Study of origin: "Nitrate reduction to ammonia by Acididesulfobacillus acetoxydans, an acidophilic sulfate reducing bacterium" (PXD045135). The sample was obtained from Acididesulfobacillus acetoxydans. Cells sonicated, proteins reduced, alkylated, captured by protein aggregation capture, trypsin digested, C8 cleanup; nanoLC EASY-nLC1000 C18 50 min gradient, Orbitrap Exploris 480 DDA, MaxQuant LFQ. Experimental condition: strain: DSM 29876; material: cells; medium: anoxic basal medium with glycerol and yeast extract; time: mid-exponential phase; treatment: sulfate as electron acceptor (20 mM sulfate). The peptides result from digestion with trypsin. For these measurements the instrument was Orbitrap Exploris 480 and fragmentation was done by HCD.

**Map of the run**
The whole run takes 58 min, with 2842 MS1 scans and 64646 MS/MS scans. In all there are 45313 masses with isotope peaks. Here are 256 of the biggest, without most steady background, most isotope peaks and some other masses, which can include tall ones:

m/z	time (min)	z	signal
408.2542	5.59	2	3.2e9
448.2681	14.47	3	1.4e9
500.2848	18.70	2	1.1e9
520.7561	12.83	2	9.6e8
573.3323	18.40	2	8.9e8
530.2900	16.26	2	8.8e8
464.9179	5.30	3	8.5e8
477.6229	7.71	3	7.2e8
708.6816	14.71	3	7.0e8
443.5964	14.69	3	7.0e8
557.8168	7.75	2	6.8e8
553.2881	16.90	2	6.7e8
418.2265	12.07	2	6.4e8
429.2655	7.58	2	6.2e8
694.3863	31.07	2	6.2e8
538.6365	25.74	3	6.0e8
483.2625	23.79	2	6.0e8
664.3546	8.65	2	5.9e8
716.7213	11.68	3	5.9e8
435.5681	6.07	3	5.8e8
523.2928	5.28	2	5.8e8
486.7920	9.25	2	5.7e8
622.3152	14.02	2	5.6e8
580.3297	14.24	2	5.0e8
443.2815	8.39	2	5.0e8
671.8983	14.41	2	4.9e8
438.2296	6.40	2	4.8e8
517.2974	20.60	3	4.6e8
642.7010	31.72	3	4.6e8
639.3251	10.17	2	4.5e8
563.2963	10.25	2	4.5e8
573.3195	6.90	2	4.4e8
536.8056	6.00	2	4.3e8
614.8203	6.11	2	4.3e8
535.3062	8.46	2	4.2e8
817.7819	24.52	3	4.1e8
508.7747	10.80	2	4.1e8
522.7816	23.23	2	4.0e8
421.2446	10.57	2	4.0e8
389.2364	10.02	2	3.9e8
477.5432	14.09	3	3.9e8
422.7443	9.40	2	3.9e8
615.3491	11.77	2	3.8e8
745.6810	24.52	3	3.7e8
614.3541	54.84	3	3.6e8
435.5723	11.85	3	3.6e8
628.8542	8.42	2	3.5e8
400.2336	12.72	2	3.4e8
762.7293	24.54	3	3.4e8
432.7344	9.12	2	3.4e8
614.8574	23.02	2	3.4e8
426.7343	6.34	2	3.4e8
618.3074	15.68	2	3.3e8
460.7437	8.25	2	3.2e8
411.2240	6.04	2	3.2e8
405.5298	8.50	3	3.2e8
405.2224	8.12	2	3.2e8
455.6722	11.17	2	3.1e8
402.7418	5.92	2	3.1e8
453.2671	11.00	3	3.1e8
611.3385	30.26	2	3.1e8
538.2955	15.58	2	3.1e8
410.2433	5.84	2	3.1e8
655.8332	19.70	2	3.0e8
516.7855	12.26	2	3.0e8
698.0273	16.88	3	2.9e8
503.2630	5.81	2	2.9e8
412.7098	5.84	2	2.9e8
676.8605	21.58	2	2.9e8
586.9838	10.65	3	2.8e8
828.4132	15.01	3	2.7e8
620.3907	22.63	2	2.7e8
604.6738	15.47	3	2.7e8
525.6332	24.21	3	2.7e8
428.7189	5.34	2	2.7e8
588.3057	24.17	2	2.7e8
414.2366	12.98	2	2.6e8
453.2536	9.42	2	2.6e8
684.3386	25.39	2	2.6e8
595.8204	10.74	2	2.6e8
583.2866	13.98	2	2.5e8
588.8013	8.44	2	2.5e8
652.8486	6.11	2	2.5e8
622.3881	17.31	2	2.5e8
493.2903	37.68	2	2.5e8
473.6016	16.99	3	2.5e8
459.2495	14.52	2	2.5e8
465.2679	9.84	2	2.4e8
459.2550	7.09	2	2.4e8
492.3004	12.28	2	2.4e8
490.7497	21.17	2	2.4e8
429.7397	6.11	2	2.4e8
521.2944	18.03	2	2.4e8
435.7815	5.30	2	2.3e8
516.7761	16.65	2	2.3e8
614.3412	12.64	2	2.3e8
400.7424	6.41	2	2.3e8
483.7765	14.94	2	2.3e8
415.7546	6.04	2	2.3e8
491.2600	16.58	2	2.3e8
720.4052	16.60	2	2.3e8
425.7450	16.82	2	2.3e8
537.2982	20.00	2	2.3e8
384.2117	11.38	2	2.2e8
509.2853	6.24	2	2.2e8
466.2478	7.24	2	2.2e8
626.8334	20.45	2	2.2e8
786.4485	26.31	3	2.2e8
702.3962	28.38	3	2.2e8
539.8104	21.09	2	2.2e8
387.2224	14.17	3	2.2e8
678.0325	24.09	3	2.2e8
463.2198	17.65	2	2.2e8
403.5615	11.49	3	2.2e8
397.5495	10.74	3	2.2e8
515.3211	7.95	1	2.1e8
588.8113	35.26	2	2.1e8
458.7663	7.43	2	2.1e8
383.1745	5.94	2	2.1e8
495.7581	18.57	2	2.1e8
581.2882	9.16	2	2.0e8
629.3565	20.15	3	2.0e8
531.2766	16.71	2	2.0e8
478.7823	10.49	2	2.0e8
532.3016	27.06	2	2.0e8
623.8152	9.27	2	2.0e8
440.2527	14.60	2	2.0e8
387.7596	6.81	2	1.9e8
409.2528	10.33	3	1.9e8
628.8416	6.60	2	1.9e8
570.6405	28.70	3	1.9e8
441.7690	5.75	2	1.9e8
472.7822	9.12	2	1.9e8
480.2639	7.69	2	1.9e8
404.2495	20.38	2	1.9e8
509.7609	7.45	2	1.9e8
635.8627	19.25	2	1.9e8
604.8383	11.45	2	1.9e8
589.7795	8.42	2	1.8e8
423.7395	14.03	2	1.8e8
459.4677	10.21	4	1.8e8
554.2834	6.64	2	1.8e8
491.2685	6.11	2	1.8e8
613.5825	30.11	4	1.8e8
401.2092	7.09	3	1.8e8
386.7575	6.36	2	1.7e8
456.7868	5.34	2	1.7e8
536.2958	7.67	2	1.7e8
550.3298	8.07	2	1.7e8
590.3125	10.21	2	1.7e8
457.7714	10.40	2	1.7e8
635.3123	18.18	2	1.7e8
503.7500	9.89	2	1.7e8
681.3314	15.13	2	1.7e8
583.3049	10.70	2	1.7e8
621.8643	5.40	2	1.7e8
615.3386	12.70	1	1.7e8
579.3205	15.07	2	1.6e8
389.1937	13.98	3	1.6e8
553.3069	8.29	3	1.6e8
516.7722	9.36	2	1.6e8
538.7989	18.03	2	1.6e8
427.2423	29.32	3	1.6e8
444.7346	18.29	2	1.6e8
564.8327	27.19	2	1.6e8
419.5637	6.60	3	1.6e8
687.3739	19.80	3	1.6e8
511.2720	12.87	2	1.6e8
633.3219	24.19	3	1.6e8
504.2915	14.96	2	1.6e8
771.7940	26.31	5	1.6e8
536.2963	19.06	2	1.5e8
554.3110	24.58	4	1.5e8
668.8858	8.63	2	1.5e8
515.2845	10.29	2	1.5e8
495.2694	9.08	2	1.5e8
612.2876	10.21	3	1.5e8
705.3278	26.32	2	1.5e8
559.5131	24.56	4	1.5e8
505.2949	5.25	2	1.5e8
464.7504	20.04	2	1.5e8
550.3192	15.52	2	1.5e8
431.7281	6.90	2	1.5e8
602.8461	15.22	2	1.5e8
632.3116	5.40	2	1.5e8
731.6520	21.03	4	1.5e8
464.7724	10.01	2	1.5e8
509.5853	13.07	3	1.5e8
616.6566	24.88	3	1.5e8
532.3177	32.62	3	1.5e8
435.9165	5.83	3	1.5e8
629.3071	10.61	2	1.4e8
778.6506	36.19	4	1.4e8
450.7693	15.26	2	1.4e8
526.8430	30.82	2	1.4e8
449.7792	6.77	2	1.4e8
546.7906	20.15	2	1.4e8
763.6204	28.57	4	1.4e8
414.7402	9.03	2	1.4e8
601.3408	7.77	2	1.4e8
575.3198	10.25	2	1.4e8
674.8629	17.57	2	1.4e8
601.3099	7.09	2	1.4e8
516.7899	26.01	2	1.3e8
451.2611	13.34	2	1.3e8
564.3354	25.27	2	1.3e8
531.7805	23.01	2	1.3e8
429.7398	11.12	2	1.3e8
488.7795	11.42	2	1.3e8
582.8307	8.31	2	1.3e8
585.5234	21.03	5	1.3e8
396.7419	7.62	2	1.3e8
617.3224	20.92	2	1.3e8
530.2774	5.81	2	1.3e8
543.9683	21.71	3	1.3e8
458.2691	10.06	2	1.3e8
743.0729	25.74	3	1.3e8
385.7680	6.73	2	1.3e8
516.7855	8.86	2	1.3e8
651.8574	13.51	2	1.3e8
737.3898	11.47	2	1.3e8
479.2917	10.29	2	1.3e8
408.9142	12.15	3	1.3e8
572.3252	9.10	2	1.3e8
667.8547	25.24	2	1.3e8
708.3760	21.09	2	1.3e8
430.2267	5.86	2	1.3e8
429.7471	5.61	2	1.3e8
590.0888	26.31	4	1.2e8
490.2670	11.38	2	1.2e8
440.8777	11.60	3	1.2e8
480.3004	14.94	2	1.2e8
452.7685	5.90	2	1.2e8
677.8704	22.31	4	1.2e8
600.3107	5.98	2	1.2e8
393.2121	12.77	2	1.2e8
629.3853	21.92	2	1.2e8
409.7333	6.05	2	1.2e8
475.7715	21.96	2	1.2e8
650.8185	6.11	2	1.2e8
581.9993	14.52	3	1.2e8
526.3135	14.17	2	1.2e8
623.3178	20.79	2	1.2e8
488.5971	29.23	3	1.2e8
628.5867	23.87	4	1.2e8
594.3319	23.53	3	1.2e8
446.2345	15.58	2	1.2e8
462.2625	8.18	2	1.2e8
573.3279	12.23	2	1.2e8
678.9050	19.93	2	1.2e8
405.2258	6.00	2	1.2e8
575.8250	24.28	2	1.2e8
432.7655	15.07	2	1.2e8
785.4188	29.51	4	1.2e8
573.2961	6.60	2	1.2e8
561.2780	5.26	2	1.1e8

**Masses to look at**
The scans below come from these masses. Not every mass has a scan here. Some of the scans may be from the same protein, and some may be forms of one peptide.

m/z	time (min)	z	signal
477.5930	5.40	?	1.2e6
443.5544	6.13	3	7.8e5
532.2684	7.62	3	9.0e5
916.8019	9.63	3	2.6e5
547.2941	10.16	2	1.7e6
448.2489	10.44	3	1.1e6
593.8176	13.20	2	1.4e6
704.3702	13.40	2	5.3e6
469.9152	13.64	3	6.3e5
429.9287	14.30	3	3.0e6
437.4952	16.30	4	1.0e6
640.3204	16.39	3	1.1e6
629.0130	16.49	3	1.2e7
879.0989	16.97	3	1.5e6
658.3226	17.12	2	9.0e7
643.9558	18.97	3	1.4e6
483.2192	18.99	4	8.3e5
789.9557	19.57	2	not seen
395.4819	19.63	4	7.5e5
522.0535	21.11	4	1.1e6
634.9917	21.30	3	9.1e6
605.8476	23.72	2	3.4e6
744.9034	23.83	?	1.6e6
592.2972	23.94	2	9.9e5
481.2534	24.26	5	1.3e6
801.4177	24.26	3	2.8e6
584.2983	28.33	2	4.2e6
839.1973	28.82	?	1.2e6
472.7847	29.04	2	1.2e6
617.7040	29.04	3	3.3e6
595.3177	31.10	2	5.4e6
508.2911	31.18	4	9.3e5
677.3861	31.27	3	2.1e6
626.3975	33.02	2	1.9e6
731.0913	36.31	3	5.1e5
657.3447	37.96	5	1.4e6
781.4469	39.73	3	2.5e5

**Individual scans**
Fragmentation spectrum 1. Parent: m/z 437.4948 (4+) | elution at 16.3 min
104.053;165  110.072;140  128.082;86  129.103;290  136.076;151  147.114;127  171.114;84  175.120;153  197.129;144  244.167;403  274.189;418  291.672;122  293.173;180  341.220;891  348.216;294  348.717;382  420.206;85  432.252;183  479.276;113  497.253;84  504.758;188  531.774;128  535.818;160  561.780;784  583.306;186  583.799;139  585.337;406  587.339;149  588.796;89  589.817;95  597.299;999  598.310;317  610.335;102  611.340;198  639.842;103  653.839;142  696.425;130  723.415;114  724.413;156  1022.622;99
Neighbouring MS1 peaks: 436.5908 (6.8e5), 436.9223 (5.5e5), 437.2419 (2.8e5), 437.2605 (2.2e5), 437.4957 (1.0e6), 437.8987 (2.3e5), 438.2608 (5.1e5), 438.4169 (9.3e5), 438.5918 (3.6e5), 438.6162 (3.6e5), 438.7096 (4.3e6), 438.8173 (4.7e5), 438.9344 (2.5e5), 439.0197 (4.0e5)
Plausible peptides:
1. MNRLLGEHGNALVPPK isolated at M+1: highly likely, 90%
Protein: Methylthioribose-1-phosphate isomerase (mtnA, A0A8S0X6P2)
Marked peaks: 597.30: b11(2+), 341.22: y3, 561.78: b10(2+), 244.17: y2, 129.10: y1-18, 611.34: b5-17, 504.76: b9(2+), 104.05: imm M, 197.13: internal-VP, 653.84: b12(2+), 110.07: imm H, 147.11: y1, 171.11: y3(2+)

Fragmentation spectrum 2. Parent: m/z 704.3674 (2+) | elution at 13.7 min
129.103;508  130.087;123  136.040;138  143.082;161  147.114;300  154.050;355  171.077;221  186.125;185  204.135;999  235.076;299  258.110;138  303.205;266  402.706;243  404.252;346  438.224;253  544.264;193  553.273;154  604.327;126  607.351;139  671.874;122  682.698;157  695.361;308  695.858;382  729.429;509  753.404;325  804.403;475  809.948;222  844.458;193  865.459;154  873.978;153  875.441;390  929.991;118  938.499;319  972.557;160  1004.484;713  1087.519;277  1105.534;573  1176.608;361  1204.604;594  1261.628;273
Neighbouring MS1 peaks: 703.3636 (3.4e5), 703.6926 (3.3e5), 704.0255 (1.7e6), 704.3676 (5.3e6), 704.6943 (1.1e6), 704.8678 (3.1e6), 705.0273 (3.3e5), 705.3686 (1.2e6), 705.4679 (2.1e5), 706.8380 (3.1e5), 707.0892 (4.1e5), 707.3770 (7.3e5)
Plausible peptides:
1. RFTGENVAETVGK: almost certain, 99%
Protein: Flagellar biosynthesis protein FlhF (DEACI_0254, A0A8S0WHW0)
Marked peaks: 204.14: y2, 1004.48: b9, 1204.60: b11, 1105.53: b10, 129.10: y1-18, 804.40: b7, 875.44: b8, 695.86: precursor-17(2+), 1176.61: a11, 404.25: y4, 695.36: precursor-18(2+), 147.11: y1, 1087.52: b10-18, 1261.63: b12, 303.21: y3, 438.22: b8(2+), 402.71: b7(2+), 544.26: b10-18(2+), 186.13: y2-18, 553.27: b10(2+), 604.33: y6, 130.09: y1-17

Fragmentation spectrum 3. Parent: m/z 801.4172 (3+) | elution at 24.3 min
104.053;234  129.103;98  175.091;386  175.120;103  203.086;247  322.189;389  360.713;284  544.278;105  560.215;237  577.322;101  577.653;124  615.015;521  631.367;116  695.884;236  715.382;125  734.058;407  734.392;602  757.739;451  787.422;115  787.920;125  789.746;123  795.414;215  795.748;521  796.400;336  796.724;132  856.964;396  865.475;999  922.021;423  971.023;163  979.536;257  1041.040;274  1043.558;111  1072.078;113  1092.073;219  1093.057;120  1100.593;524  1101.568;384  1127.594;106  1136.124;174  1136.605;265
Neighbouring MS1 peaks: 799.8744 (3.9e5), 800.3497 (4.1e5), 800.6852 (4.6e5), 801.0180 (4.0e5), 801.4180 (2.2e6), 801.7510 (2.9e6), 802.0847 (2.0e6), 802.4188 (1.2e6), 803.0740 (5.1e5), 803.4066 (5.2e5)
Plausible peptides:
1. MAGGQDIPIEERAGKEIREFR: almost certain, 99%
Protein: Methylthioribose-1-phosphate isomerase (mtnA, A0A8S0X6P2)
Marked peaks: 865.48: y14(2+), 734.39: y19(3+) iso1, 1100.59: y19(2+), 795.75: precursor-17(3+), 757.74: y20(3+), 922.02: y15(2+), 734.06: y19(3+), 856.96: y14-17(2+), 322.19: y2, 175.09: a2, 360.71: y5(2+), 1041.04: b19(2+), 979.54: y16(2+), 203.09: b2, 560.22: b6, 695.88: y11(2+), 104.05: imm M, 1092.07: y19-17(2+), 795.41: precursor-18(3+), 971.02: y16-17(2+), 631.37: y10(2+), 1072.08: y18(2+), 1043.56: y17(2+), 1127.59: y20-17(2+), 175.12: y1

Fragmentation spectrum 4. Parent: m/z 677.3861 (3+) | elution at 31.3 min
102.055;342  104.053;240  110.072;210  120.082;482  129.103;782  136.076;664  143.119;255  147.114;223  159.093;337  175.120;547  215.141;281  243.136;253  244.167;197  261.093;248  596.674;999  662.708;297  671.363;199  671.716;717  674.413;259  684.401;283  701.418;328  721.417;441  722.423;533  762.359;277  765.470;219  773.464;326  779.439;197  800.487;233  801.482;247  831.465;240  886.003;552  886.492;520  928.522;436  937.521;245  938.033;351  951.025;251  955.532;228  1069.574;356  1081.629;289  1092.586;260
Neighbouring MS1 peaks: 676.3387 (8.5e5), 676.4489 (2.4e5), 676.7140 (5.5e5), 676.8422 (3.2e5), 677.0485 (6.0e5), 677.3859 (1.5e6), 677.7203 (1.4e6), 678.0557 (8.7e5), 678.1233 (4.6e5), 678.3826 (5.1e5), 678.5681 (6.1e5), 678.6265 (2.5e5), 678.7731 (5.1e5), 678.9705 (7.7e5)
Plausible peptides:
1. LESTRPTAVNLFWALRR: highly likely, 90%
Protein: Methylthioribose-1-phosphate isomerase (mtnA, A0A8S0X6P2)
Marked peaks: 596.67: y15(3+), 671.72: precursor-17(3+), 886.00: y15-17(2+), 175.12: y1, 722.42: y12(2+), 120.08: imm F, 928.52: b16(2+), 1069.57: b10, 102.06: imm E, 159.09: imm W, 684.40: y5-17, 215.14: a2, 243.14: b2, 937.52: b9-18, 831.47: y6-17, 955.53: b9

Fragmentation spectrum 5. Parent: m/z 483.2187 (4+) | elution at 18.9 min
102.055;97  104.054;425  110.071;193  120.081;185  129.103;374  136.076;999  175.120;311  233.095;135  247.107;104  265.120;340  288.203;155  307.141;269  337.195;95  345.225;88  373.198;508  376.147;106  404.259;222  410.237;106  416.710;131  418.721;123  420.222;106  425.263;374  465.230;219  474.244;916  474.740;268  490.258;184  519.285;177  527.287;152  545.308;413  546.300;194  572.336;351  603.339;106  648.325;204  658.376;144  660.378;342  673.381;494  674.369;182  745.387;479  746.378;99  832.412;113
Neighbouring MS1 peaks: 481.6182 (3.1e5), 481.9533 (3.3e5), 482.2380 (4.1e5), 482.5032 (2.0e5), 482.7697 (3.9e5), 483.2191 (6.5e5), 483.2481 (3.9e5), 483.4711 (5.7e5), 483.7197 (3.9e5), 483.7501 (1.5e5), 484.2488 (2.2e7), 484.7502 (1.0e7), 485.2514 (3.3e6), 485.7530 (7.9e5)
Plausible peptides:
1. MEWHYTSYSPEDTRK: highly likely, 90%
Protein: tRNA threonylcarbamoyladenosine biosynthesis protein TsaE (DEACI_0622, A0A8S0Y2E8)
Marked peaks: 136.08: imm Y, 373.20: y6(2+), 745.39: y6, 104.05: imm M, 129.10: y1-18, 404.26: y3, 648.33: y5, 110.07: imm H, 519.29: y4, 233.10: a2, 416.71: y7(2+), 832.41: y7, 102.06: imm E

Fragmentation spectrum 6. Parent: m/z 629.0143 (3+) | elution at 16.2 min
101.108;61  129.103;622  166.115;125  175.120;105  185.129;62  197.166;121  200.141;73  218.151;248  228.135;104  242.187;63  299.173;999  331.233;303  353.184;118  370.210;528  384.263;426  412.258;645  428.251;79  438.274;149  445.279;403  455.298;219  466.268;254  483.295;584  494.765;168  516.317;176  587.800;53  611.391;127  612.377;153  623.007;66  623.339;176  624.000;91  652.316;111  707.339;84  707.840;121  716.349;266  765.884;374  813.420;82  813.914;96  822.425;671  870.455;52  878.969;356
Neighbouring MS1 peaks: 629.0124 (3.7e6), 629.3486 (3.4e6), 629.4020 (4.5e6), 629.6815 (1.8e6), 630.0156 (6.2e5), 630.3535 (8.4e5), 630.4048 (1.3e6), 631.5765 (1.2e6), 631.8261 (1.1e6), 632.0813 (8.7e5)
Plausible peptides:
1. KLLVQEADKIADDDRR: almost certain, 99%
Protein: Methylthioribose-1-phosphate isomerase (mtnA, A0A8S0X6P2)
Marked peaks: 822.43: y14(2+), 765.88: y13(2+), 878.97: y15(2+), 716.35: y12(2+), 623.34: precursor-17(3+), 494.77: y8(2+), 166.12: y2(2+), 707.84: y12-17(2+), 652.32: y11(2+), 175.12: y1, 813.91: y14-17(2+), 707.34: y12-18(2+), 813.42: y14-18(2+), 428.25: internal-ADKI, 623.01: precursor-18(3+), 242.19: b2, 101.11: a1, 587.80: y10(2+), 870.46: y15-17(2+)

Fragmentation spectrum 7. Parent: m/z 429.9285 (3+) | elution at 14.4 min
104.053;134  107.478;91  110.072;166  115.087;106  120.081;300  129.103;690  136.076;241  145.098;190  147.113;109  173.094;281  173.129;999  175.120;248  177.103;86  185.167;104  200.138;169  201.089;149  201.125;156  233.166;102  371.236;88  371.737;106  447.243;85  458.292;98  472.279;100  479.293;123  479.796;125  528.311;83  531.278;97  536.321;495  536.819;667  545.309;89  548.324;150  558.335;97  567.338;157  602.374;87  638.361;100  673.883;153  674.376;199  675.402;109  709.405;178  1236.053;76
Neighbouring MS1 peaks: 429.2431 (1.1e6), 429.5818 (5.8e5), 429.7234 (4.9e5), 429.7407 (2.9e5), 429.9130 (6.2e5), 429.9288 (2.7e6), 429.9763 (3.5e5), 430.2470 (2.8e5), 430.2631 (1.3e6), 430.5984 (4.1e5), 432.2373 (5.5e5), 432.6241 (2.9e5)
Plausible peptides: no peptide assigned

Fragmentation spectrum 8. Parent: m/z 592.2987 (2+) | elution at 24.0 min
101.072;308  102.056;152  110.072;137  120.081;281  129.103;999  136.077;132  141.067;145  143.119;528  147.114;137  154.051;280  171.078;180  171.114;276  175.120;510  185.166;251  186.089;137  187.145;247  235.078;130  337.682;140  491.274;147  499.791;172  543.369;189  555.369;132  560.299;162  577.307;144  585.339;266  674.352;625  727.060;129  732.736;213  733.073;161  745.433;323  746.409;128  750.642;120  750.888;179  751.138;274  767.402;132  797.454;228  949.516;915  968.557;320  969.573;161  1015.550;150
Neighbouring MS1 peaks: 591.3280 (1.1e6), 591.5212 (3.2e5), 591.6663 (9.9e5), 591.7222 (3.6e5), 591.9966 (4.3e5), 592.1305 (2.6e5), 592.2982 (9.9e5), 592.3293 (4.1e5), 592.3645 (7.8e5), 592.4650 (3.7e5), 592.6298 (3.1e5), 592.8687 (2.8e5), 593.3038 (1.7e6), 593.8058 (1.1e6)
Plausible peptides:
1. SM(ox)GFSDLAIAR: highly likely, 90%
Protein: Carbamoyl phosphate synthase large chain (carB, A0A8S0X3P5)
Marked peaks: 949.52: y9, 175.12: y1, 745.43: y7, 120.08: imm F, 543.37: y5, 171.08: b2-64, 560.30: precursor-64(2+), 235.08: b2

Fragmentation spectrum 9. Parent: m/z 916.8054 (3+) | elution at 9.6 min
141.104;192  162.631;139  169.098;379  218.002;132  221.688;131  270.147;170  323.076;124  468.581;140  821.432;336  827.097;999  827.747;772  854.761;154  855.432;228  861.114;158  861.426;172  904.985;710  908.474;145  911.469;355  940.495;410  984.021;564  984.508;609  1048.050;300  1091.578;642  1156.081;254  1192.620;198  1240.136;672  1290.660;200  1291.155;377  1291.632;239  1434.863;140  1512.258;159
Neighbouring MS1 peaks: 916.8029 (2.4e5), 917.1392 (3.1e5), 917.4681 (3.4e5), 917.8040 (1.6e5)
Plausible peptides:
1. APTPAESQSAPAPAAAQHTPAPAARPER: highly likely, 90%
Protein: Flagellar biosynthesis protein FlhF (DEACI_0254, A0A8S0WHW0)
Marked peaks: 827.10: y25(3+), 904.99: y18(2+), 1240.14: y25(2+), 1091.58: y22(2+), 984.02: y20(2+), 940.50: y19(2+), 169.10: b2, 1291.16: y26(2+) iso1, 1048.05: y21(2+), 1156.08: y23(2+), 1290.66: y26(2+), 141.10: a2, 270.15: b3

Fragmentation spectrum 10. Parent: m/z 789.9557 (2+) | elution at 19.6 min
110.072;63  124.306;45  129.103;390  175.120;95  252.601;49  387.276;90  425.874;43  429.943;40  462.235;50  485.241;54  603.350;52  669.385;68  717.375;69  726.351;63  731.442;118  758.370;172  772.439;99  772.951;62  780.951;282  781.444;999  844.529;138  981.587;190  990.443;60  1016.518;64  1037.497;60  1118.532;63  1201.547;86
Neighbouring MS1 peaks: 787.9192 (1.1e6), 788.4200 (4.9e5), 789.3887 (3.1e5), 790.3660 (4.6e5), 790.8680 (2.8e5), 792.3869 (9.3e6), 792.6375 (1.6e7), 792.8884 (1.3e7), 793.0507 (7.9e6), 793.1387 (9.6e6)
Plausible peptides:
1. QLNELHLKTDIVR: almost certain, 99%
Protein: Aspartate--tRNA(Asp/Asn) ligase (aspS, A0A8S0WGA1)
Marked peaks: 781.44: precursor-17(2+), 780.95: precursor-18(2+), 981.59: y8, 844.53: y7, 731.44: y6, 175.12: y1, 387.28: y3, 717.38: b6-18, 669.39: y11(2+), 110.07: imm H, 485.24: b4, 603.35: y5

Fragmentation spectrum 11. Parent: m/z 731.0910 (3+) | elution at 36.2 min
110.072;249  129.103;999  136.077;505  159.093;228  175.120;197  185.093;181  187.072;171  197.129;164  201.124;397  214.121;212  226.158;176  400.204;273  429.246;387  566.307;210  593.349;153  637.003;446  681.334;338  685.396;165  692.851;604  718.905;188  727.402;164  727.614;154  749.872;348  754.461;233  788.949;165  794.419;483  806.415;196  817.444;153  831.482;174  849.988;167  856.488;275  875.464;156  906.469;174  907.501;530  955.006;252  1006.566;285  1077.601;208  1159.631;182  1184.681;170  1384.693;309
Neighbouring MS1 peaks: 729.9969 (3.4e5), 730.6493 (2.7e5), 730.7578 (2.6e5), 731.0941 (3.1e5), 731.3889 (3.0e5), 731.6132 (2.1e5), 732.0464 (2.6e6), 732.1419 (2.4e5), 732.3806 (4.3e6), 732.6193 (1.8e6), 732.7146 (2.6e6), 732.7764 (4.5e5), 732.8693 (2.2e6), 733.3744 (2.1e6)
Plausible peptides:
1. VNWIKIPVYAVLIDHPQGK isolated at M+1: almost certain, 99%
Protein: Metallo-beta-lactamase superfamily (DEACI_0210, A0A8S0WKT2)
Marked peaks: 129.10: y1-18, 907.50: y8, 136.08: imm Y, 794.42: y7, 429.25: y4, 681.33: y6, 1006.57: y9, 400.20: b3, 110.07: imm H, 754.46: b6, 159.09: imm W, 214.12: b2, 566.31: y5, 1077.60: y10, 718.91: y13(2+), 1184.68: b10, 197.13: internal-PV

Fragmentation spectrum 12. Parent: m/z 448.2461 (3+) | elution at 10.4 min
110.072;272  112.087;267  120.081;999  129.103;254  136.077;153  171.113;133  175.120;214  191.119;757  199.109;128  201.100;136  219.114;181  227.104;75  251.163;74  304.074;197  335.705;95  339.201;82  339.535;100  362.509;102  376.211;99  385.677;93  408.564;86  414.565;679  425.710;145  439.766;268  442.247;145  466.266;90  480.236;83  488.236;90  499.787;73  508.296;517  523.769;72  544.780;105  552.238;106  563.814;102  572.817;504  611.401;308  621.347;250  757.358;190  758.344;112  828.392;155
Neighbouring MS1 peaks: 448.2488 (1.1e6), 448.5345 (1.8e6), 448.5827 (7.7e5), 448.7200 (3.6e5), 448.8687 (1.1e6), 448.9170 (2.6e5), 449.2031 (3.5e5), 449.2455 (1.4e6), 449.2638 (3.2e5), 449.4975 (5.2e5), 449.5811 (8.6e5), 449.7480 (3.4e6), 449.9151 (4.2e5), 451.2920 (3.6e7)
Plausible peptides:
1. TPEHTGYLLRR: highly likely, 90%
Protein: Carbamoyl phosphate synthase large chain (carB, A0A8S0X3P5)
Marked peaks: 414.57: y10(3+), 508.30: y8(2+), 572.82: y9(2+), 110.07: imm H, 439.77: y7(2+), 112.09: imm R-17, 621.35: y10(2+), 175.12: y1, 136.08: imm Y, 442.25: precursor-18(3+), 171.11: a2, 199.11: b2, 563.81: y9-18(2+), 339.54: y8(3+) iso1, 339.20: y8(3+), 499.79: y8-17(2+)

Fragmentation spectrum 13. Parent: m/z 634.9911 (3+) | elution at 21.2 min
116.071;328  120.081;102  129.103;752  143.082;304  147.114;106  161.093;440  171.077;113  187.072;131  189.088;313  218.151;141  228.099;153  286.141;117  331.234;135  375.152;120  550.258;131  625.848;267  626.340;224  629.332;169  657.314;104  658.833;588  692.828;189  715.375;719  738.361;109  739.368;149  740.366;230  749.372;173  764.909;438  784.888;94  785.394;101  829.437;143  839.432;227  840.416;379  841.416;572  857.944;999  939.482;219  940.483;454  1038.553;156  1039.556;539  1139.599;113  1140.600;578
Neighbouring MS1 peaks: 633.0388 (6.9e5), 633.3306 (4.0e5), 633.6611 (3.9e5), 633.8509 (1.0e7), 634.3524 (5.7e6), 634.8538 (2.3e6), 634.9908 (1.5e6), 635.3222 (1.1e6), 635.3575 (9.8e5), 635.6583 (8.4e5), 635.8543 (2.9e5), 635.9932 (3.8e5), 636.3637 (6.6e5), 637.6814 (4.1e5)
Plausible peptides:
1. STGEVLGMDRNFGHALAK: highly likely, 90%
Protein: Carbamoyl phosphate synthase large chain (carB, A0A8S0X3P5)
Marked peaks: 857.94: y16(2+), 129.10: y1-18, 715.38: y13(2+), 658.83: y12(2+), 161.09: a2, 764.91: y14(2+), 189.09: b2, 228.10: b3-18, 829.44: y15(2+), 218.15: y2, 331.23: y3, 375.15: b4, 286.14: internal-GEV, 171.08: b2-18, 147.11: y1, 120.08: imm F

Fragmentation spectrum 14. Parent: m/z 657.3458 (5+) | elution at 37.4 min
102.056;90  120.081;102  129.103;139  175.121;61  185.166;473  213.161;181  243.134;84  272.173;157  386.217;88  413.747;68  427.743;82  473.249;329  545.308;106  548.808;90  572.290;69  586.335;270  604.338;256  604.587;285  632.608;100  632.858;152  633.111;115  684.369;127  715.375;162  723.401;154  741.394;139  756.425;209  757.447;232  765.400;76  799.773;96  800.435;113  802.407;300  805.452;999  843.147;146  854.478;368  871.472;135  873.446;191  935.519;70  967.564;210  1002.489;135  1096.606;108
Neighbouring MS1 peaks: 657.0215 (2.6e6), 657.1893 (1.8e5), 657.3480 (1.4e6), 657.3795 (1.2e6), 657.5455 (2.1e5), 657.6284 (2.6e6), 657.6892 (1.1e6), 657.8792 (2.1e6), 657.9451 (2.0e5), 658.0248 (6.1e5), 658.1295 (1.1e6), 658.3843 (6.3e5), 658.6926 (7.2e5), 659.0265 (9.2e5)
Plausible peptides: no peptide assigned
Several fragments fit a peptide of similar m/z: DADRIIGLLEASELSNPR (3+, m/z 657.02): 175.12: y1, 272.17: y2, 386.22: y3, 473.25: y4, 586.34: y5, 684.37: b6, 715.38: y6, 741.39: b7, 802.41: y7, 854.48: b8, 873.45: y8, 1002.49: y9, 1096.61: b10

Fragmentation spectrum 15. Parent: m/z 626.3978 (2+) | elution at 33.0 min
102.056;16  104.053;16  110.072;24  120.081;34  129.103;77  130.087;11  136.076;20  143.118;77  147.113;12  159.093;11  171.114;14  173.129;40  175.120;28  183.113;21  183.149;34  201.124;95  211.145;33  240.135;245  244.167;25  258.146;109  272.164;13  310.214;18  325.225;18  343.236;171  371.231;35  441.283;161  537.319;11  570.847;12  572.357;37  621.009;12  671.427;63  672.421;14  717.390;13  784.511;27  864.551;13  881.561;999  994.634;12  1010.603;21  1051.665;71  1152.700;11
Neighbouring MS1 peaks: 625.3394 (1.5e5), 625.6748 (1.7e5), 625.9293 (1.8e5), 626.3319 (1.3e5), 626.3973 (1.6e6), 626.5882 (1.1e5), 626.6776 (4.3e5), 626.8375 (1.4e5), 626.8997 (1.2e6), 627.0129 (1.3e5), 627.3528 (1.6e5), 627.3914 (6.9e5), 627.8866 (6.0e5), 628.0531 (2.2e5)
Plausible peptides:
1. VTGIPLVNLAVR: almost certain, 99%
Protein: Carbamoyl phosphate synthase large chain (carB, A0A8S0X3P5)
Marked peaks: 881.56: y8, 240.14: b3-18, 343.24: a4, 441.28: y8(2+), 258.15: b3, 201.12: b2, 143.12: internal-GI-28, 1051.67: y10, 671.43: y6, 173.13: a2, 572.36: y5, 371.23: b4, 183.15: internal-IP-28, 211.15: internal-IP, 175.12: y1, 784.51: y7, 183.11: b2-18, 310.21: internal-PLV, 171.11: internal-GI, 994.63: y9

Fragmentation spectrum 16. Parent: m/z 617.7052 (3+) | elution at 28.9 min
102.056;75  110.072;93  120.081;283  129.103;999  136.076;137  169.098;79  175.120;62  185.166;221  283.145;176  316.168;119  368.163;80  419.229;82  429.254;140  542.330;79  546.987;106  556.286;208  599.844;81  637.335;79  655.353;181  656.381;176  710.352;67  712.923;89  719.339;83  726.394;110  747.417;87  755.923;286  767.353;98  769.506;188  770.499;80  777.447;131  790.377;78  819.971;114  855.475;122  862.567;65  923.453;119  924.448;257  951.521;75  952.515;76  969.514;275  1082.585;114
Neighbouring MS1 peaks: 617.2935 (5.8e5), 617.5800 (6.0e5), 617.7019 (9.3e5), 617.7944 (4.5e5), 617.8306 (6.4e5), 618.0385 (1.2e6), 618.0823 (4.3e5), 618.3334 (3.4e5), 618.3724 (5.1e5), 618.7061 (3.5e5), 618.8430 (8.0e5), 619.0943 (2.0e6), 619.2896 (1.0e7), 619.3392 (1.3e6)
Plausible peptides:
1. LVKPAFLINSIVHTNGK: almost certain, 99%
Protein: Transcriptional regulator (DEACI_2473, A0ABM9REX9)
Marked peaks: 129.10: y1-18, 755.92: y14(2+), 120.08: imm F, 969.51: y9, 185.17: a2, 556.29: y5, 769.51: b7, 655.35: y6, 656.38: internal-PAFLIN, 429.25: internal-PAFL, 855.48: y8, 316.17: internal-PAF, 819.97: y15(2+), 1082.59: y10, 546.99: y15(3+), 110.07: imm H, 747.42: y14-17(2+), 419.23: y4, 542.33: b10(2+), 169.10: internal-PA, 637.34: y6-18

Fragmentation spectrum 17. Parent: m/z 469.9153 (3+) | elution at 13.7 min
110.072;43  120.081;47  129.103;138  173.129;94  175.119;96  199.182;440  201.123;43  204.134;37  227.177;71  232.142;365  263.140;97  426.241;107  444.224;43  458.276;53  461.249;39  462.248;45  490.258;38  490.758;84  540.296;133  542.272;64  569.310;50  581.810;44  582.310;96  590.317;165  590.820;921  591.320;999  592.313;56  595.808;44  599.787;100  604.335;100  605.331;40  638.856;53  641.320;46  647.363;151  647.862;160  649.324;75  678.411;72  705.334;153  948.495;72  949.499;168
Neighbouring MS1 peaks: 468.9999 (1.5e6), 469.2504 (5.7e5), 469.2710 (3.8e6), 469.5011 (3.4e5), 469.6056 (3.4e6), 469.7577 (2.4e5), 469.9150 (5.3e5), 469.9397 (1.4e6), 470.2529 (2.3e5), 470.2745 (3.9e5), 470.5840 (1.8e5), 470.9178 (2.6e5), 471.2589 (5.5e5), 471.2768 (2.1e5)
Plausible peptides:
1. RFTGENVAETVGK: highly likely, 90%
Protein: Flagellar biosynthesis protein FlhF (DEACI_0254, A0A8S0WHW0)
Marked peaks: 705.33: b6, 129.10: y1-18, 604.34: y6, 120.08: imm F, 462.25: b4, 204.13: y2

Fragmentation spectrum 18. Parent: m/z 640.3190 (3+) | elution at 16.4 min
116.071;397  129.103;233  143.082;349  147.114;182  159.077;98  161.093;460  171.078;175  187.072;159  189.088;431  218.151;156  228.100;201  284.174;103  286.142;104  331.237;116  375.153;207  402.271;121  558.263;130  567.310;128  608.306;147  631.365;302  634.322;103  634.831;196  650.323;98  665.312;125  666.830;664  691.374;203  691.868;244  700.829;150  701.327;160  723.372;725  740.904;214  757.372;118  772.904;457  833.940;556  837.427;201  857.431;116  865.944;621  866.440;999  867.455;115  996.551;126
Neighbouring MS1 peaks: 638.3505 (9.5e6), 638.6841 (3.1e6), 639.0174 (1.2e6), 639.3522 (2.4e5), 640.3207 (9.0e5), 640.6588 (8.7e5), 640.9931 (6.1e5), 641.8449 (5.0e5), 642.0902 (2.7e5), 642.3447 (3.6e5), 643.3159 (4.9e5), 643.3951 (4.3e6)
Relative to scan 13, this peptide measures about 15.98 Da heavier. Shared peaks include scan 13's b2, b4, y1, y2 and y3. Moved by the same mass, divided by the ion's charge: that scan's y12(2+) to 666.83, y13(2+) to 723.37, y14(2+) to 772.90, y15(2+) to 837.43, y16(2+) to 865.94.
Plausible peptides:
1. STGEVLGM(ox)DRNFGHALAK: highly likely, 90%
Protein: Carbamoyl phosphate synthase large chain (carB, A0A8S0X3P5)
Marked peaks: 866.44: y16(2+) iso1, 723.37: y13(2+), 666.83: y12(2+), 865.94: y16(2+), 833.94: y16-64(2+), 161.09: a2, 772.90: y14(2+), 189.09: b2, 129.10: y1-18, 740.90: y14-64(2+), 375.15: b4, 691.37: y13-64(2+), 228.10: b3-18, 837.43: y15(2+), 634.83: y12-64(2+), 147.11: y1, 171.08: b2-18, 187.07: internal-GE, 218.15: y2, 996.55: y9-17, 402.27: y4, 857.43: y16-17(2+), 331.24: y3, 286.14: internal-GEV, 634.32: precursor-18(3+), 159.08: internal-TG

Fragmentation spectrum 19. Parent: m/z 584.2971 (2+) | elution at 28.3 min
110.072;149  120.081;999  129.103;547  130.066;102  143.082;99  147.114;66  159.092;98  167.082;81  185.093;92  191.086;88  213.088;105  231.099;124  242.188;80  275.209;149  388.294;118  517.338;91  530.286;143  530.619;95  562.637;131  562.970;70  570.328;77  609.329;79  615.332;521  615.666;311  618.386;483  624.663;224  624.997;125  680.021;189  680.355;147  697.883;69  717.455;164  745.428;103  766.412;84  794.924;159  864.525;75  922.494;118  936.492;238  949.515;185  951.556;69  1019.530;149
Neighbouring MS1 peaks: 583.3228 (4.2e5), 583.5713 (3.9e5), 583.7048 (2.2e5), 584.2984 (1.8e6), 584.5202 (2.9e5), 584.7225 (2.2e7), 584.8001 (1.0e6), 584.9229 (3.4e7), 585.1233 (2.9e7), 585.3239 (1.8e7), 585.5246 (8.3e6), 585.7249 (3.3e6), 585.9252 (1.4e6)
Plausible peptides:
1. SMGFSDLAIAR: about even, 60%
Protein: Carbamoyl phosphate synthase large chain (carB, A0A8S0X3P5), if the peptide is right
Marked peaks: 120.08: imm F, 949.52: y9, 745.43: y7, 191.09: a2

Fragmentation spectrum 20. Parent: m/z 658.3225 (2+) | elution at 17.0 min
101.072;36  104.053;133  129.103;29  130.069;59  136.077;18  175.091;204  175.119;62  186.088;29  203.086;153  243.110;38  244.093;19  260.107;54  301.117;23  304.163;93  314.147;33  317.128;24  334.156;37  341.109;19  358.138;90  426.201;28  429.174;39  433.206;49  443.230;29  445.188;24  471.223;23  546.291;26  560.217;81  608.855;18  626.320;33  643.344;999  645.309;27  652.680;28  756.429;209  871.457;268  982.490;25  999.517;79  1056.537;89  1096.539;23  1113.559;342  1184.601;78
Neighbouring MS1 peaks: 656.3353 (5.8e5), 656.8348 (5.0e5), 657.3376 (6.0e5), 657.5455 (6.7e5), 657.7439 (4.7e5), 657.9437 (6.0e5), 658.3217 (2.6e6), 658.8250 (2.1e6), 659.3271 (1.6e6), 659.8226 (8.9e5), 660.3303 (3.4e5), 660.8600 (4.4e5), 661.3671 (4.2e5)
Relative to scan 3, this peptide measures about 1086.60 Da lighter. The peaks in common include that scan's b2, b6 and y1.
Plausible peptides:
1. MAGGQDIPIEER: almost certain, 99%
Protein: Methylthioribose-1-phosphate isomerase (mtnA, A0A8S0X6P2)
Marked peaks: 643.34: y5, 1113.56: y10, 871.46: y7, 756.43: y6, 175.09: a2, 203.09: b2, 104.05: imm M, 304.16: y2, 358.14: internal-GGQD, 1056.54: y9, 560.22: b6, 999.52: y8, 1184.60: y11, 175.12: y1, 260.11: b3, 433.21: y3, 243.11: internal-GGQ, 101.07: imm Q, 626.32: y5-17, 314.15: internal-AGGQ, 186.09: internal-GQ, 546.29: y4, 982.49: y8-17, 445.19: b5, 317.13: b4, 301.12: internal-GQD, 1096.54: y10-17, 244.09: internal-QD

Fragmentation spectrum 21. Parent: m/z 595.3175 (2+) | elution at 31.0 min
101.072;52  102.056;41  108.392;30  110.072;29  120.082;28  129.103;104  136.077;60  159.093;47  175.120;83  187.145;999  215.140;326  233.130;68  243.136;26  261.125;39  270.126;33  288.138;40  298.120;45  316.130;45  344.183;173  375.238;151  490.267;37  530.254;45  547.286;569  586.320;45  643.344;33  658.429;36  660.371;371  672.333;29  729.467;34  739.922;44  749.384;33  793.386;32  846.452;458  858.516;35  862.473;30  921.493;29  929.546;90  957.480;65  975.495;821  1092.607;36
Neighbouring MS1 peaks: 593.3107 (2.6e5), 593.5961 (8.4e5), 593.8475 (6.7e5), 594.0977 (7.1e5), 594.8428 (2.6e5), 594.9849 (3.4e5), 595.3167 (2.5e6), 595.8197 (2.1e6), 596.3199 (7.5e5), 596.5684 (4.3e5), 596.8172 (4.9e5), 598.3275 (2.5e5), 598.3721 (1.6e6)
Plausible peptides:
1. TIEWLGDSLR: almost certain, 99%
Protein: Methylthioribose-1-phosphate isomerase (mtnA, A0A8S0X6P2)
Marked peaks: 187.15: a2, 975.50: y8, 547.29: y5, 846.45: y7, 660.37: y6, 215.14: b2, 344.18: b3, 375.24: y3, 175.12: y1, 957.48: y8-18, 159.09: imm W, 316.13: internal-EW, 298.12: internal-EW-18, 102.06: imm E, 288.14: internal-EW-28, 490.27: y4, 643.34: b5, 243.14: internal-IE

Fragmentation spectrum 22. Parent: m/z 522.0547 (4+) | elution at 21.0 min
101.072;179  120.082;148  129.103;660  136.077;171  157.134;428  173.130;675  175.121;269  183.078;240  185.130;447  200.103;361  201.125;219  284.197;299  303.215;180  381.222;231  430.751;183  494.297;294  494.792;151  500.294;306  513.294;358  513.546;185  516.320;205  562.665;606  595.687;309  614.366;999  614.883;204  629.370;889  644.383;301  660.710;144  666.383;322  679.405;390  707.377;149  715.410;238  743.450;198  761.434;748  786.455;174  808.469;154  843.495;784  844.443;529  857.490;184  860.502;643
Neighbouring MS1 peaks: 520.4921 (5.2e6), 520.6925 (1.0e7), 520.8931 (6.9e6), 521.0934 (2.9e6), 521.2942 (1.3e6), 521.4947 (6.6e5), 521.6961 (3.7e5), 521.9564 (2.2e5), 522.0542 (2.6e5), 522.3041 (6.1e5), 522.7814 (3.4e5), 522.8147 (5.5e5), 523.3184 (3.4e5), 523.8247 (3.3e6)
Plausible peptides:
1. AQTVAEKEKILGPELFRR: highly likely, 90%
Protein: Transcriptional regulator (DEACI_2473, A0ABM9REX9)
Marked peaks: 629.37: y16(3+), 843.50: y14(2+), 562.67: y14(3+), 679.41: y11(2+), 200.10: b2, 595.69: y15(3+), 284.20: internal-ILG, 494.30: y8(2+), 175.12: y1, 183.08: b2-17, 614.88: y10(2+), 743.45: y12(2+), 101.07: imm Q, 120.08: imm F

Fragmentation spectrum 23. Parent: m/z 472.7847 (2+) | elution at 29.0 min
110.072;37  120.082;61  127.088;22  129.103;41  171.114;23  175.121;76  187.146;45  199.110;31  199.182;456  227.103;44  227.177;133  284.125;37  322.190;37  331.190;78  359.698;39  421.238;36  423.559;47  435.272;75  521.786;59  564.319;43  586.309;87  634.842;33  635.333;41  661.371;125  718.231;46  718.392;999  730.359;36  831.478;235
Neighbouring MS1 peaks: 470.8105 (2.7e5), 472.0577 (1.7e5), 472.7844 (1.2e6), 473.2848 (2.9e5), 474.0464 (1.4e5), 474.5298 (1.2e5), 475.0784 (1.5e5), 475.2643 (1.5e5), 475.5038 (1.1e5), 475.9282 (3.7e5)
Plausible peptides:
1. ILGPELFR: almost certain, 99%
Protein: Transcriptional regulator (DEACI_2473, A0ABM9REX9)
Marked peaks: 718.39: y6, 199.18: a2, 831.48: y7, 227.18: b2, 661.37: y5, 331.19: y5(2+), 175.12: y1, 435.27: y3, 120.08: imm F, 227.10: internal-PE, 564.32: y4, 359.70: y6(2+), 322.19: y2, 284.13: internal-GPE, 199.11: internal-PE-28, 171.11: internal-LG

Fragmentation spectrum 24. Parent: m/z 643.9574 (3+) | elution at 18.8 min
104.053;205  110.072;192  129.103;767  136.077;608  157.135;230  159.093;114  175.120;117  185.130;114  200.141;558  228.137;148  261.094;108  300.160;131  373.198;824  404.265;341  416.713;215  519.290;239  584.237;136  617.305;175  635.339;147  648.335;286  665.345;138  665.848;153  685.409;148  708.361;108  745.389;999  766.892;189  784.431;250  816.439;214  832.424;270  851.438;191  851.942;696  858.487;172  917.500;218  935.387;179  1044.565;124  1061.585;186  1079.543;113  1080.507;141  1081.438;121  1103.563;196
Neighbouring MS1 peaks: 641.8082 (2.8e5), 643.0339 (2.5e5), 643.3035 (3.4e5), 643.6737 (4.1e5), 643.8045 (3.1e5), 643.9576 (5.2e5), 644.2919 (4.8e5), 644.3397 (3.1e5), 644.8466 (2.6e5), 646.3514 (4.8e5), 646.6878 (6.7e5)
The same neutral mass as scan 5, in a different charge state and at about the same time. The peaks in common include that scan's y3, y4, y5, y6, y6(2+), y7 and y7(2+).
Plausible peptides:
1. MEWHYTSYSPEDTRK: almost certain, 99%
Protein: tRNA threonylcarbamoyladenosine biosynthesis protein TsaE (DEACI_0622, A0A8S0Y2E8)
Marked peaks: 745.39: y6, 373.20: y6(2+), 129.10: y1-18, 136.08: imm Y, 404.27: y3, 648.34: y5, 832.42: y7, 519.29: y4, 416.71: y7(2+), 104.05: imm M, 110.07: imm H, 935.39: b7, 584.24: b4, 159.09: imm W, 261.09: b2

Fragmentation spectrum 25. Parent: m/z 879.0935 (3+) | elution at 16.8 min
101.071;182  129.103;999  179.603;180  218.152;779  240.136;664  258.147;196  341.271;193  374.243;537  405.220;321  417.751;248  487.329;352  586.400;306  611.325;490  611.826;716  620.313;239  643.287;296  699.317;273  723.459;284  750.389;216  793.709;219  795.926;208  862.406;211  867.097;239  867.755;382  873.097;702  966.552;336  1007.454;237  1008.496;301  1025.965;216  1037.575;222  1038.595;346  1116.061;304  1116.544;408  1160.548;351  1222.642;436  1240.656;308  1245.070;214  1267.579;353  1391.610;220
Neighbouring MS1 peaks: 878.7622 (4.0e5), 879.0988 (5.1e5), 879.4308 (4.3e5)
Plausible peptides: unknown

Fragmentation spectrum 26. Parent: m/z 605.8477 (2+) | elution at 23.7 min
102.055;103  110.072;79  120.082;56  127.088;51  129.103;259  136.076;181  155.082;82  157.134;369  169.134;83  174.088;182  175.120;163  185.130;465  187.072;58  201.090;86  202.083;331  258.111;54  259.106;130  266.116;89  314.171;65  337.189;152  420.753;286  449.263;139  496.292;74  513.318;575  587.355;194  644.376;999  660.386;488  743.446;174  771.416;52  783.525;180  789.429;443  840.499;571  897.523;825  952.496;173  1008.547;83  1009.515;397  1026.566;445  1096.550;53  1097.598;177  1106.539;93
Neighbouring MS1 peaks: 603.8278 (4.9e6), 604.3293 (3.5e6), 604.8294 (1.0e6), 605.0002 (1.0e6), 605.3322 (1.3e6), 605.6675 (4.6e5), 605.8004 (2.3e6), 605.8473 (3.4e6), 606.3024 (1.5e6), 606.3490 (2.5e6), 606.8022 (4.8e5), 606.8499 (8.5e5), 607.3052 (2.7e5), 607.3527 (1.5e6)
Plausible peptides:
1. LAEGPVGGELLR: almost certain, 99%
Protein: Carbamoyl phosphate synthase large chain (carB, A0A8S0X3P5)
Marked peaks: 644.38: y6, 897.52: y9, 840.50: y8, 185.13: b2, 1026.57: y10, 157.13: a2, 420.75: y8(2+), 587.36: y5, 1097.60: y11, 743.45: y7, 175.12: y1, 449.26: y9(2+), 102.06: imm E, 201.09: internal-AE, 1008.55: y10-18, 155.08: internal-GP, 314.17: b3, 187.07: internal-EG, 258.11: internal-AEG, 127.09: internal-GP-28
Likely interfering peptide: NSGYEFPLQR (2+, m/z 605.80): 202.08: b2, 259.11: b3, 513.32: y4, 660.39: y5, 789.43: y6, 952.50: y7, 1009.52: y8, 1096.55: y9

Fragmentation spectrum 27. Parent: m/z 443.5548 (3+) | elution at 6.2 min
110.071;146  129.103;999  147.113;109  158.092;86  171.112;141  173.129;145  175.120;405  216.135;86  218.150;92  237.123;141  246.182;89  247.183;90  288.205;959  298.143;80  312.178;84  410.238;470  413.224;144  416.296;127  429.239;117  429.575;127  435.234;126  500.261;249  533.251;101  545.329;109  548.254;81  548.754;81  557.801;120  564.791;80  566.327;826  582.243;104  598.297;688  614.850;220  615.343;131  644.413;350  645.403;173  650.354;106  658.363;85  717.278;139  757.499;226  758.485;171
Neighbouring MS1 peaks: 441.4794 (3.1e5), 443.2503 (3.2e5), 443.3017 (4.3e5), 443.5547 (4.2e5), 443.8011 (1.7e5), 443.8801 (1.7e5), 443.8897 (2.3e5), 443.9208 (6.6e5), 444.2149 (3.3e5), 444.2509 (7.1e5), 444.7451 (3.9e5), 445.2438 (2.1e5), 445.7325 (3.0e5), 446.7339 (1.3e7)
Plausible peptides: unidentified

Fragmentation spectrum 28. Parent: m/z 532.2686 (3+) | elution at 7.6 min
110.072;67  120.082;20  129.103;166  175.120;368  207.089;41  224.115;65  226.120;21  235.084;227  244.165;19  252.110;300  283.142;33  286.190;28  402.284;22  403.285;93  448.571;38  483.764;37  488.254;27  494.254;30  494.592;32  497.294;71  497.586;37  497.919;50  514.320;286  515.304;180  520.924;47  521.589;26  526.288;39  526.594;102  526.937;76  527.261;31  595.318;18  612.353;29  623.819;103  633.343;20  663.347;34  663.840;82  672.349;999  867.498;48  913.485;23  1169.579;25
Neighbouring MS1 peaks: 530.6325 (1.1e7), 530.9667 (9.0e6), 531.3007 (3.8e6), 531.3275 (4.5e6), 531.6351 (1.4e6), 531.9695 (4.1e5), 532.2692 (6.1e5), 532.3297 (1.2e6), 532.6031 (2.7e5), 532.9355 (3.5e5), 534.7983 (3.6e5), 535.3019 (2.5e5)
Plausible peptides:
1. NHPGQMETAANIRR: highly likely, 90%
Protein: Fumarase/histidase, N-terminal (DEACI_1139, A0A8S0XAZ0)
Marked peaks: 672.35: y12(2+), 175.12: y1, 252.11: b2, 235.08: b2-17, 623.82: y11(2+), 526.59: precursor-17(3+), 663.84: y12-17(2+), 110.07: imm H, 224.12: a2, 448.57: y12(3+), 663.35: y12-18(2+), 283.14: internal-PGQ, 494.59: y13(3+) iso1, 494.25: y13(3+), 913.49: y8-17, 595.32: y10(2+)

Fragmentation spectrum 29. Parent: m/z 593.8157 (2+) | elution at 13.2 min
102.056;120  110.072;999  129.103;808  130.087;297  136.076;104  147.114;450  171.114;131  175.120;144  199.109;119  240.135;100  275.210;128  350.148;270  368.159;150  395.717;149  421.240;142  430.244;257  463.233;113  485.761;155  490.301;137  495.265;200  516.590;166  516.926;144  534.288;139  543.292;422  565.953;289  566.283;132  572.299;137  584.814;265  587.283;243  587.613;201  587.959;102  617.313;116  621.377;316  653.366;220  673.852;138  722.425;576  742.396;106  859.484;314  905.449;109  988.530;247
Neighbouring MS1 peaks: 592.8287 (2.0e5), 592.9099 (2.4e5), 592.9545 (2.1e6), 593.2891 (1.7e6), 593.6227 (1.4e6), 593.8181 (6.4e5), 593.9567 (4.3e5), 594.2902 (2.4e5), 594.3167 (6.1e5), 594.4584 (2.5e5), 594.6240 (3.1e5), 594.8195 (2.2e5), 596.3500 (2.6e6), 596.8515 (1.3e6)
Relative to scan 12, this peptide measures about 156.10 Da lighter. Shared peaks include scan 12's b2 and y1. Moved by the same mass, divided by the ion's charge: scan 12's y8(2+) to 430.24 (y7(2+) here), y10(2+) to 543.29 (y9(2+) here).
Plausible peptides:
1. TPEHTGYLLR: almost certain, 99%
Protein: Carbamoyl phosphate synthase large chain (carB, A0A8S0X3P5)
Marked peaks: 110.07: imm H, 722.43: y6, 543.29: y9(2+), 621.38: y5, 859.48: y7, 584.81: precursor-18(2+), 430.24: y7(2+), 988.53: y8, 485.76: y8-18(2+), 175.12: y1, 421.24: y7-18(2+), 534.29: y9-18(2+), 171.11: a2, 102.06: imm E, 199.11: b2, 136.08: imm Y
Likely interfering peptide: ETHLM(ox)MLDHYSQKK (3+, m/z 592.95): 147.11: y1, 275.21: y2, 368.16: b3, 490.30: y4, 653.37: y5, 905.45: y7

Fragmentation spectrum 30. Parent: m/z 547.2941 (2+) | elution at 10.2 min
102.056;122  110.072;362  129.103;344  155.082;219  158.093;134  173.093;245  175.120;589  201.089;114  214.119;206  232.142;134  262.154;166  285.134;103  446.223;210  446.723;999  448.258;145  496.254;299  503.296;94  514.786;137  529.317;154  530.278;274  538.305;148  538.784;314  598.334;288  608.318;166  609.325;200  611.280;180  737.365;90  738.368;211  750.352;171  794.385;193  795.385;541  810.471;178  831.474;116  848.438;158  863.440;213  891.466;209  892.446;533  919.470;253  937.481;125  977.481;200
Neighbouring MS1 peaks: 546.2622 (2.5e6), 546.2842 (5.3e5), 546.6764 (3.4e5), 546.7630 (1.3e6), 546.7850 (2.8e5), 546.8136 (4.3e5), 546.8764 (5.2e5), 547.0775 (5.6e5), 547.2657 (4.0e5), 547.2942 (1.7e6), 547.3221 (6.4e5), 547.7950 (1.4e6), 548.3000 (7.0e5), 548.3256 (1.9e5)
Plausible peptides:
1. VNLRDSYAR: almost certain, 99%
Protein: SsrA-binding protein (smpB, A0A8S0Y1M9)
Marked peaks: 175.12: y1, 538.78: precursor-17(2+), 496.25: y4, 598.33: b5, 919.47: b8, 863.44: y7-17, 214.12: b2, 977.48: y8-17, 611.28: y5, 750.35: y6-17, 848.44: b7, 158.09: y1-17

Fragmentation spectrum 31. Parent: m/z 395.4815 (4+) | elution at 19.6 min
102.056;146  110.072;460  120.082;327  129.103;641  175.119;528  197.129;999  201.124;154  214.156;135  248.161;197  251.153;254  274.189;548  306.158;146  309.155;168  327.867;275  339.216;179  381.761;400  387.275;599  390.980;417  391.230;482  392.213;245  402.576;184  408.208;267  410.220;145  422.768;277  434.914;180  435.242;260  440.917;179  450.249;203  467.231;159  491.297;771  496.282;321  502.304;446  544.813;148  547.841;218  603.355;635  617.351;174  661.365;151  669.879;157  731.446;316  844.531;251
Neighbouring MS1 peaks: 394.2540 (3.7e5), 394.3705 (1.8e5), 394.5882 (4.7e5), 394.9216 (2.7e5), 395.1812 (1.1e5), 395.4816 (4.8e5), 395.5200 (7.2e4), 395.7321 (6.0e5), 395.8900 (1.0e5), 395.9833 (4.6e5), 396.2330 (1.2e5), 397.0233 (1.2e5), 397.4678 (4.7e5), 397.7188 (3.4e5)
The same neutral mass as scan 10, at another charge and at about the same time. Shared peaks include that scan's y1, y3, y5, y6 and y7.
Plausible peptides:
1. QLNELHLKTDIVR: almost certain, 99%
Protein: Aspartate--tRNA(Asp/Asn) ligase (aspS, A0A8S0WGA1)
Marked peaks: 491.30: y8(2+), 603.36: y5, 387.28: y3, 274.19: y2, 175.12: y1, 391.23: precursor-17(4+), 110.07: imm H, 502.30: y4, 390.98: precursor-18(4+), 731.45: y6, 422.77: y7(2+), 327.87: y8(3+), 251.15: internal-LH, 844.53: y7, 547.84: y9(2+), 467.23: b4-18, 102.06: imm E, 214.16: a2

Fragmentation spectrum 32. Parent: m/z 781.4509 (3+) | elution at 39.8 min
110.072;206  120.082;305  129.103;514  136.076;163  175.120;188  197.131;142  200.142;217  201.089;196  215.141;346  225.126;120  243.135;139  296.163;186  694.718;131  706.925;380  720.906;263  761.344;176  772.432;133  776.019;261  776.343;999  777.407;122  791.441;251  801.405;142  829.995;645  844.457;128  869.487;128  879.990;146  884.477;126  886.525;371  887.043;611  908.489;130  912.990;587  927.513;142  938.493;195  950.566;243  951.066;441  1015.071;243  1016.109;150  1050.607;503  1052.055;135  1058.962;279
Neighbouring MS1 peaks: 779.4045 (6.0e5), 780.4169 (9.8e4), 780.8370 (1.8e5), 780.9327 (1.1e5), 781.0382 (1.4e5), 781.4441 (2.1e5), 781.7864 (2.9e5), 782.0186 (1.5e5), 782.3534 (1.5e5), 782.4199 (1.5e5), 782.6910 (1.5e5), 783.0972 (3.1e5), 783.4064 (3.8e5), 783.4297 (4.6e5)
Plausible peptides:
1. EIAEQLVFPVLVRPSYVIGGR: highly likely, 90%
Protein: Carbamoyl phosphate synthase large chain (carB, A0A8S0X3P5)
Marked peaks: 830.00: y15(2+), 1050.61: y19(2+), 951.07: y17(2+) iso1, 706.93: y13(2+), 215.14: a2, 120.08: imm F, 950.57: y17(2+), 201.09: internal-AE, 175.12: y1, 296.16: b3-18, 136.08: imm Y, 197.13: internal-PV, 243.14: b2, 225.13: b2-18

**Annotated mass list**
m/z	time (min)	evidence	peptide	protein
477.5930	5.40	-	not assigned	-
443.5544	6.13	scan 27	not assigned	-
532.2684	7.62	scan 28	NHPGQMETAANIRR	Fumarase/histidase, N-terminal (A0A8S0XAZ0)
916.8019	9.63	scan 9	APTPAESQSAPAPAAAQHTPAPAARPER	Flagellar biosynthesis protein FlhF (A0A8S0WHW0)
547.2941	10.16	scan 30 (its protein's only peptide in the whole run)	VNLRDSYAR	smpB (rests on one peptide)
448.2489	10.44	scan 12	TPEHTGYLLRR	carB
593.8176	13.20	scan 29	TPEHTGYLLR	carB
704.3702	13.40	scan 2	RFTGENVAETVGK	Flagellar biosynthesis protein FlhF (A0A8S0WHW0)
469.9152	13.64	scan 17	RFTGENVAETVGK	Flagellar biosynthesis protein FlhF (A0A8S0WHW0)
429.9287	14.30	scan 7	not assigned	-
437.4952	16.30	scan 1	MNRLLGEHGNALVPPK isolated at M+1	mtnA
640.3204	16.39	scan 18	STGEVLGM(ox)DRNFGHALAK	carB
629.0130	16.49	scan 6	KLLVQEADKIADDDRR	mtnA
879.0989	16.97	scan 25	not assigned	-
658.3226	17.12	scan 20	MAGGQDIPIEER	mtnA
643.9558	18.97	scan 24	MEWHYTSYSPEDTRK	tRNA threonylcarbamoyladenosine biosynthesis protein TsaE (A0A8S0Y2E8)
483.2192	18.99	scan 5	MEWHYTSYSPEDTRK	tRNA threonylcarbamoyladenosine biosynthesis protein TsaE (A0A8S0Y2E8)
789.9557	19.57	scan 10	QLNELHLKTDIVR	aspS
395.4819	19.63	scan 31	QLNELHLKTDIVR	aspS
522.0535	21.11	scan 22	AQTVAEKEKILGPELFRR	Transcriptional regulator (A0ABM9REX9)
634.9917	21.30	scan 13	STGEVLGMDRNFGHALAK	carB
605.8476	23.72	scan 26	LAEGPVGGELLR	carB
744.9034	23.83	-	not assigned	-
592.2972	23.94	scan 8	SM(ox)GFSDLAIAR	carB
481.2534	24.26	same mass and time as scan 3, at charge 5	MAGGQDIPIEERAGKEIREFR	mtnA
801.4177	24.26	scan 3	MAGGQDIPIEERAGKEIREFR	mtnA
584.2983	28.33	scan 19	SMGFSDLAIAR (uncertain)	carB, if the peptide is right
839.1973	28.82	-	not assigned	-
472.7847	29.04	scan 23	ILGPELFR	Transcriptional regulator (A0ABM9REX9)
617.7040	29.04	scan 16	LVKPAFLINSIVHTNGK	Transcriptional regulator (A0ABM9REX9)
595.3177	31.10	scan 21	TIEWLGDSLR	mtnA
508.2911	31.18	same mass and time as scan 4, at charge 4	LESTRPTAVNLFWALRR	mtnA
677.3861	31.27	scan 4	LESTRPTAVNLFWALRR	mtnA
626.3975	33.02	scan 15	VTGIPLVNLAVR	carB
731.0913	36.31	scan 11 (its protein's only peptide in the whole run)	VNWIKIPVYAVLIDHPQGK isolated at M+1	Metallo-beta-lactamase superfamily (A0A8S0WKT2) (rests on one peptide)
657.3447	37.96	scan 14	not assigned	-
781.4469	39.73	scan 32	EIAEQLVFPVLVRPSYVIGGR	carB

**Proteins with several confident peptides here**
- Scans 1, 3, 4, 6, 20 and 21: 6 peptides of Methylthioribose-1-phosphate isomerase (mtnA, A0A8S0X6P2). These scans cover residues 3-12, 82-98, 117-148 and 276-296 of its 346 residues.
- Scans 2, 9 and 17: 2 peptides of Flagellar biosynthesis protein FlhF (DEACI_0254, A0A8S0WHW0). These scans cover residues 5-17 and 94-121 of its 430 residues.
- Scans 8, 12, 13, 15, 18, 26, 29 and 32: 7 peptides of Carbamoyl phosphate synthase large chain (carB, A0A8S0X3P5). These scans cover residues 472-483, 487-497, 695-715, 847-858, 906-923 and 1012-1022 of its 1065 residues. Scan 19 may belong here too.
- Scans 16, 22 and 23: 3 peptides of Transcriptional regulator (DEACI_2473, A0ABM9REX9). These scans cover residues 123-140 and 246-262 of its 455 residues.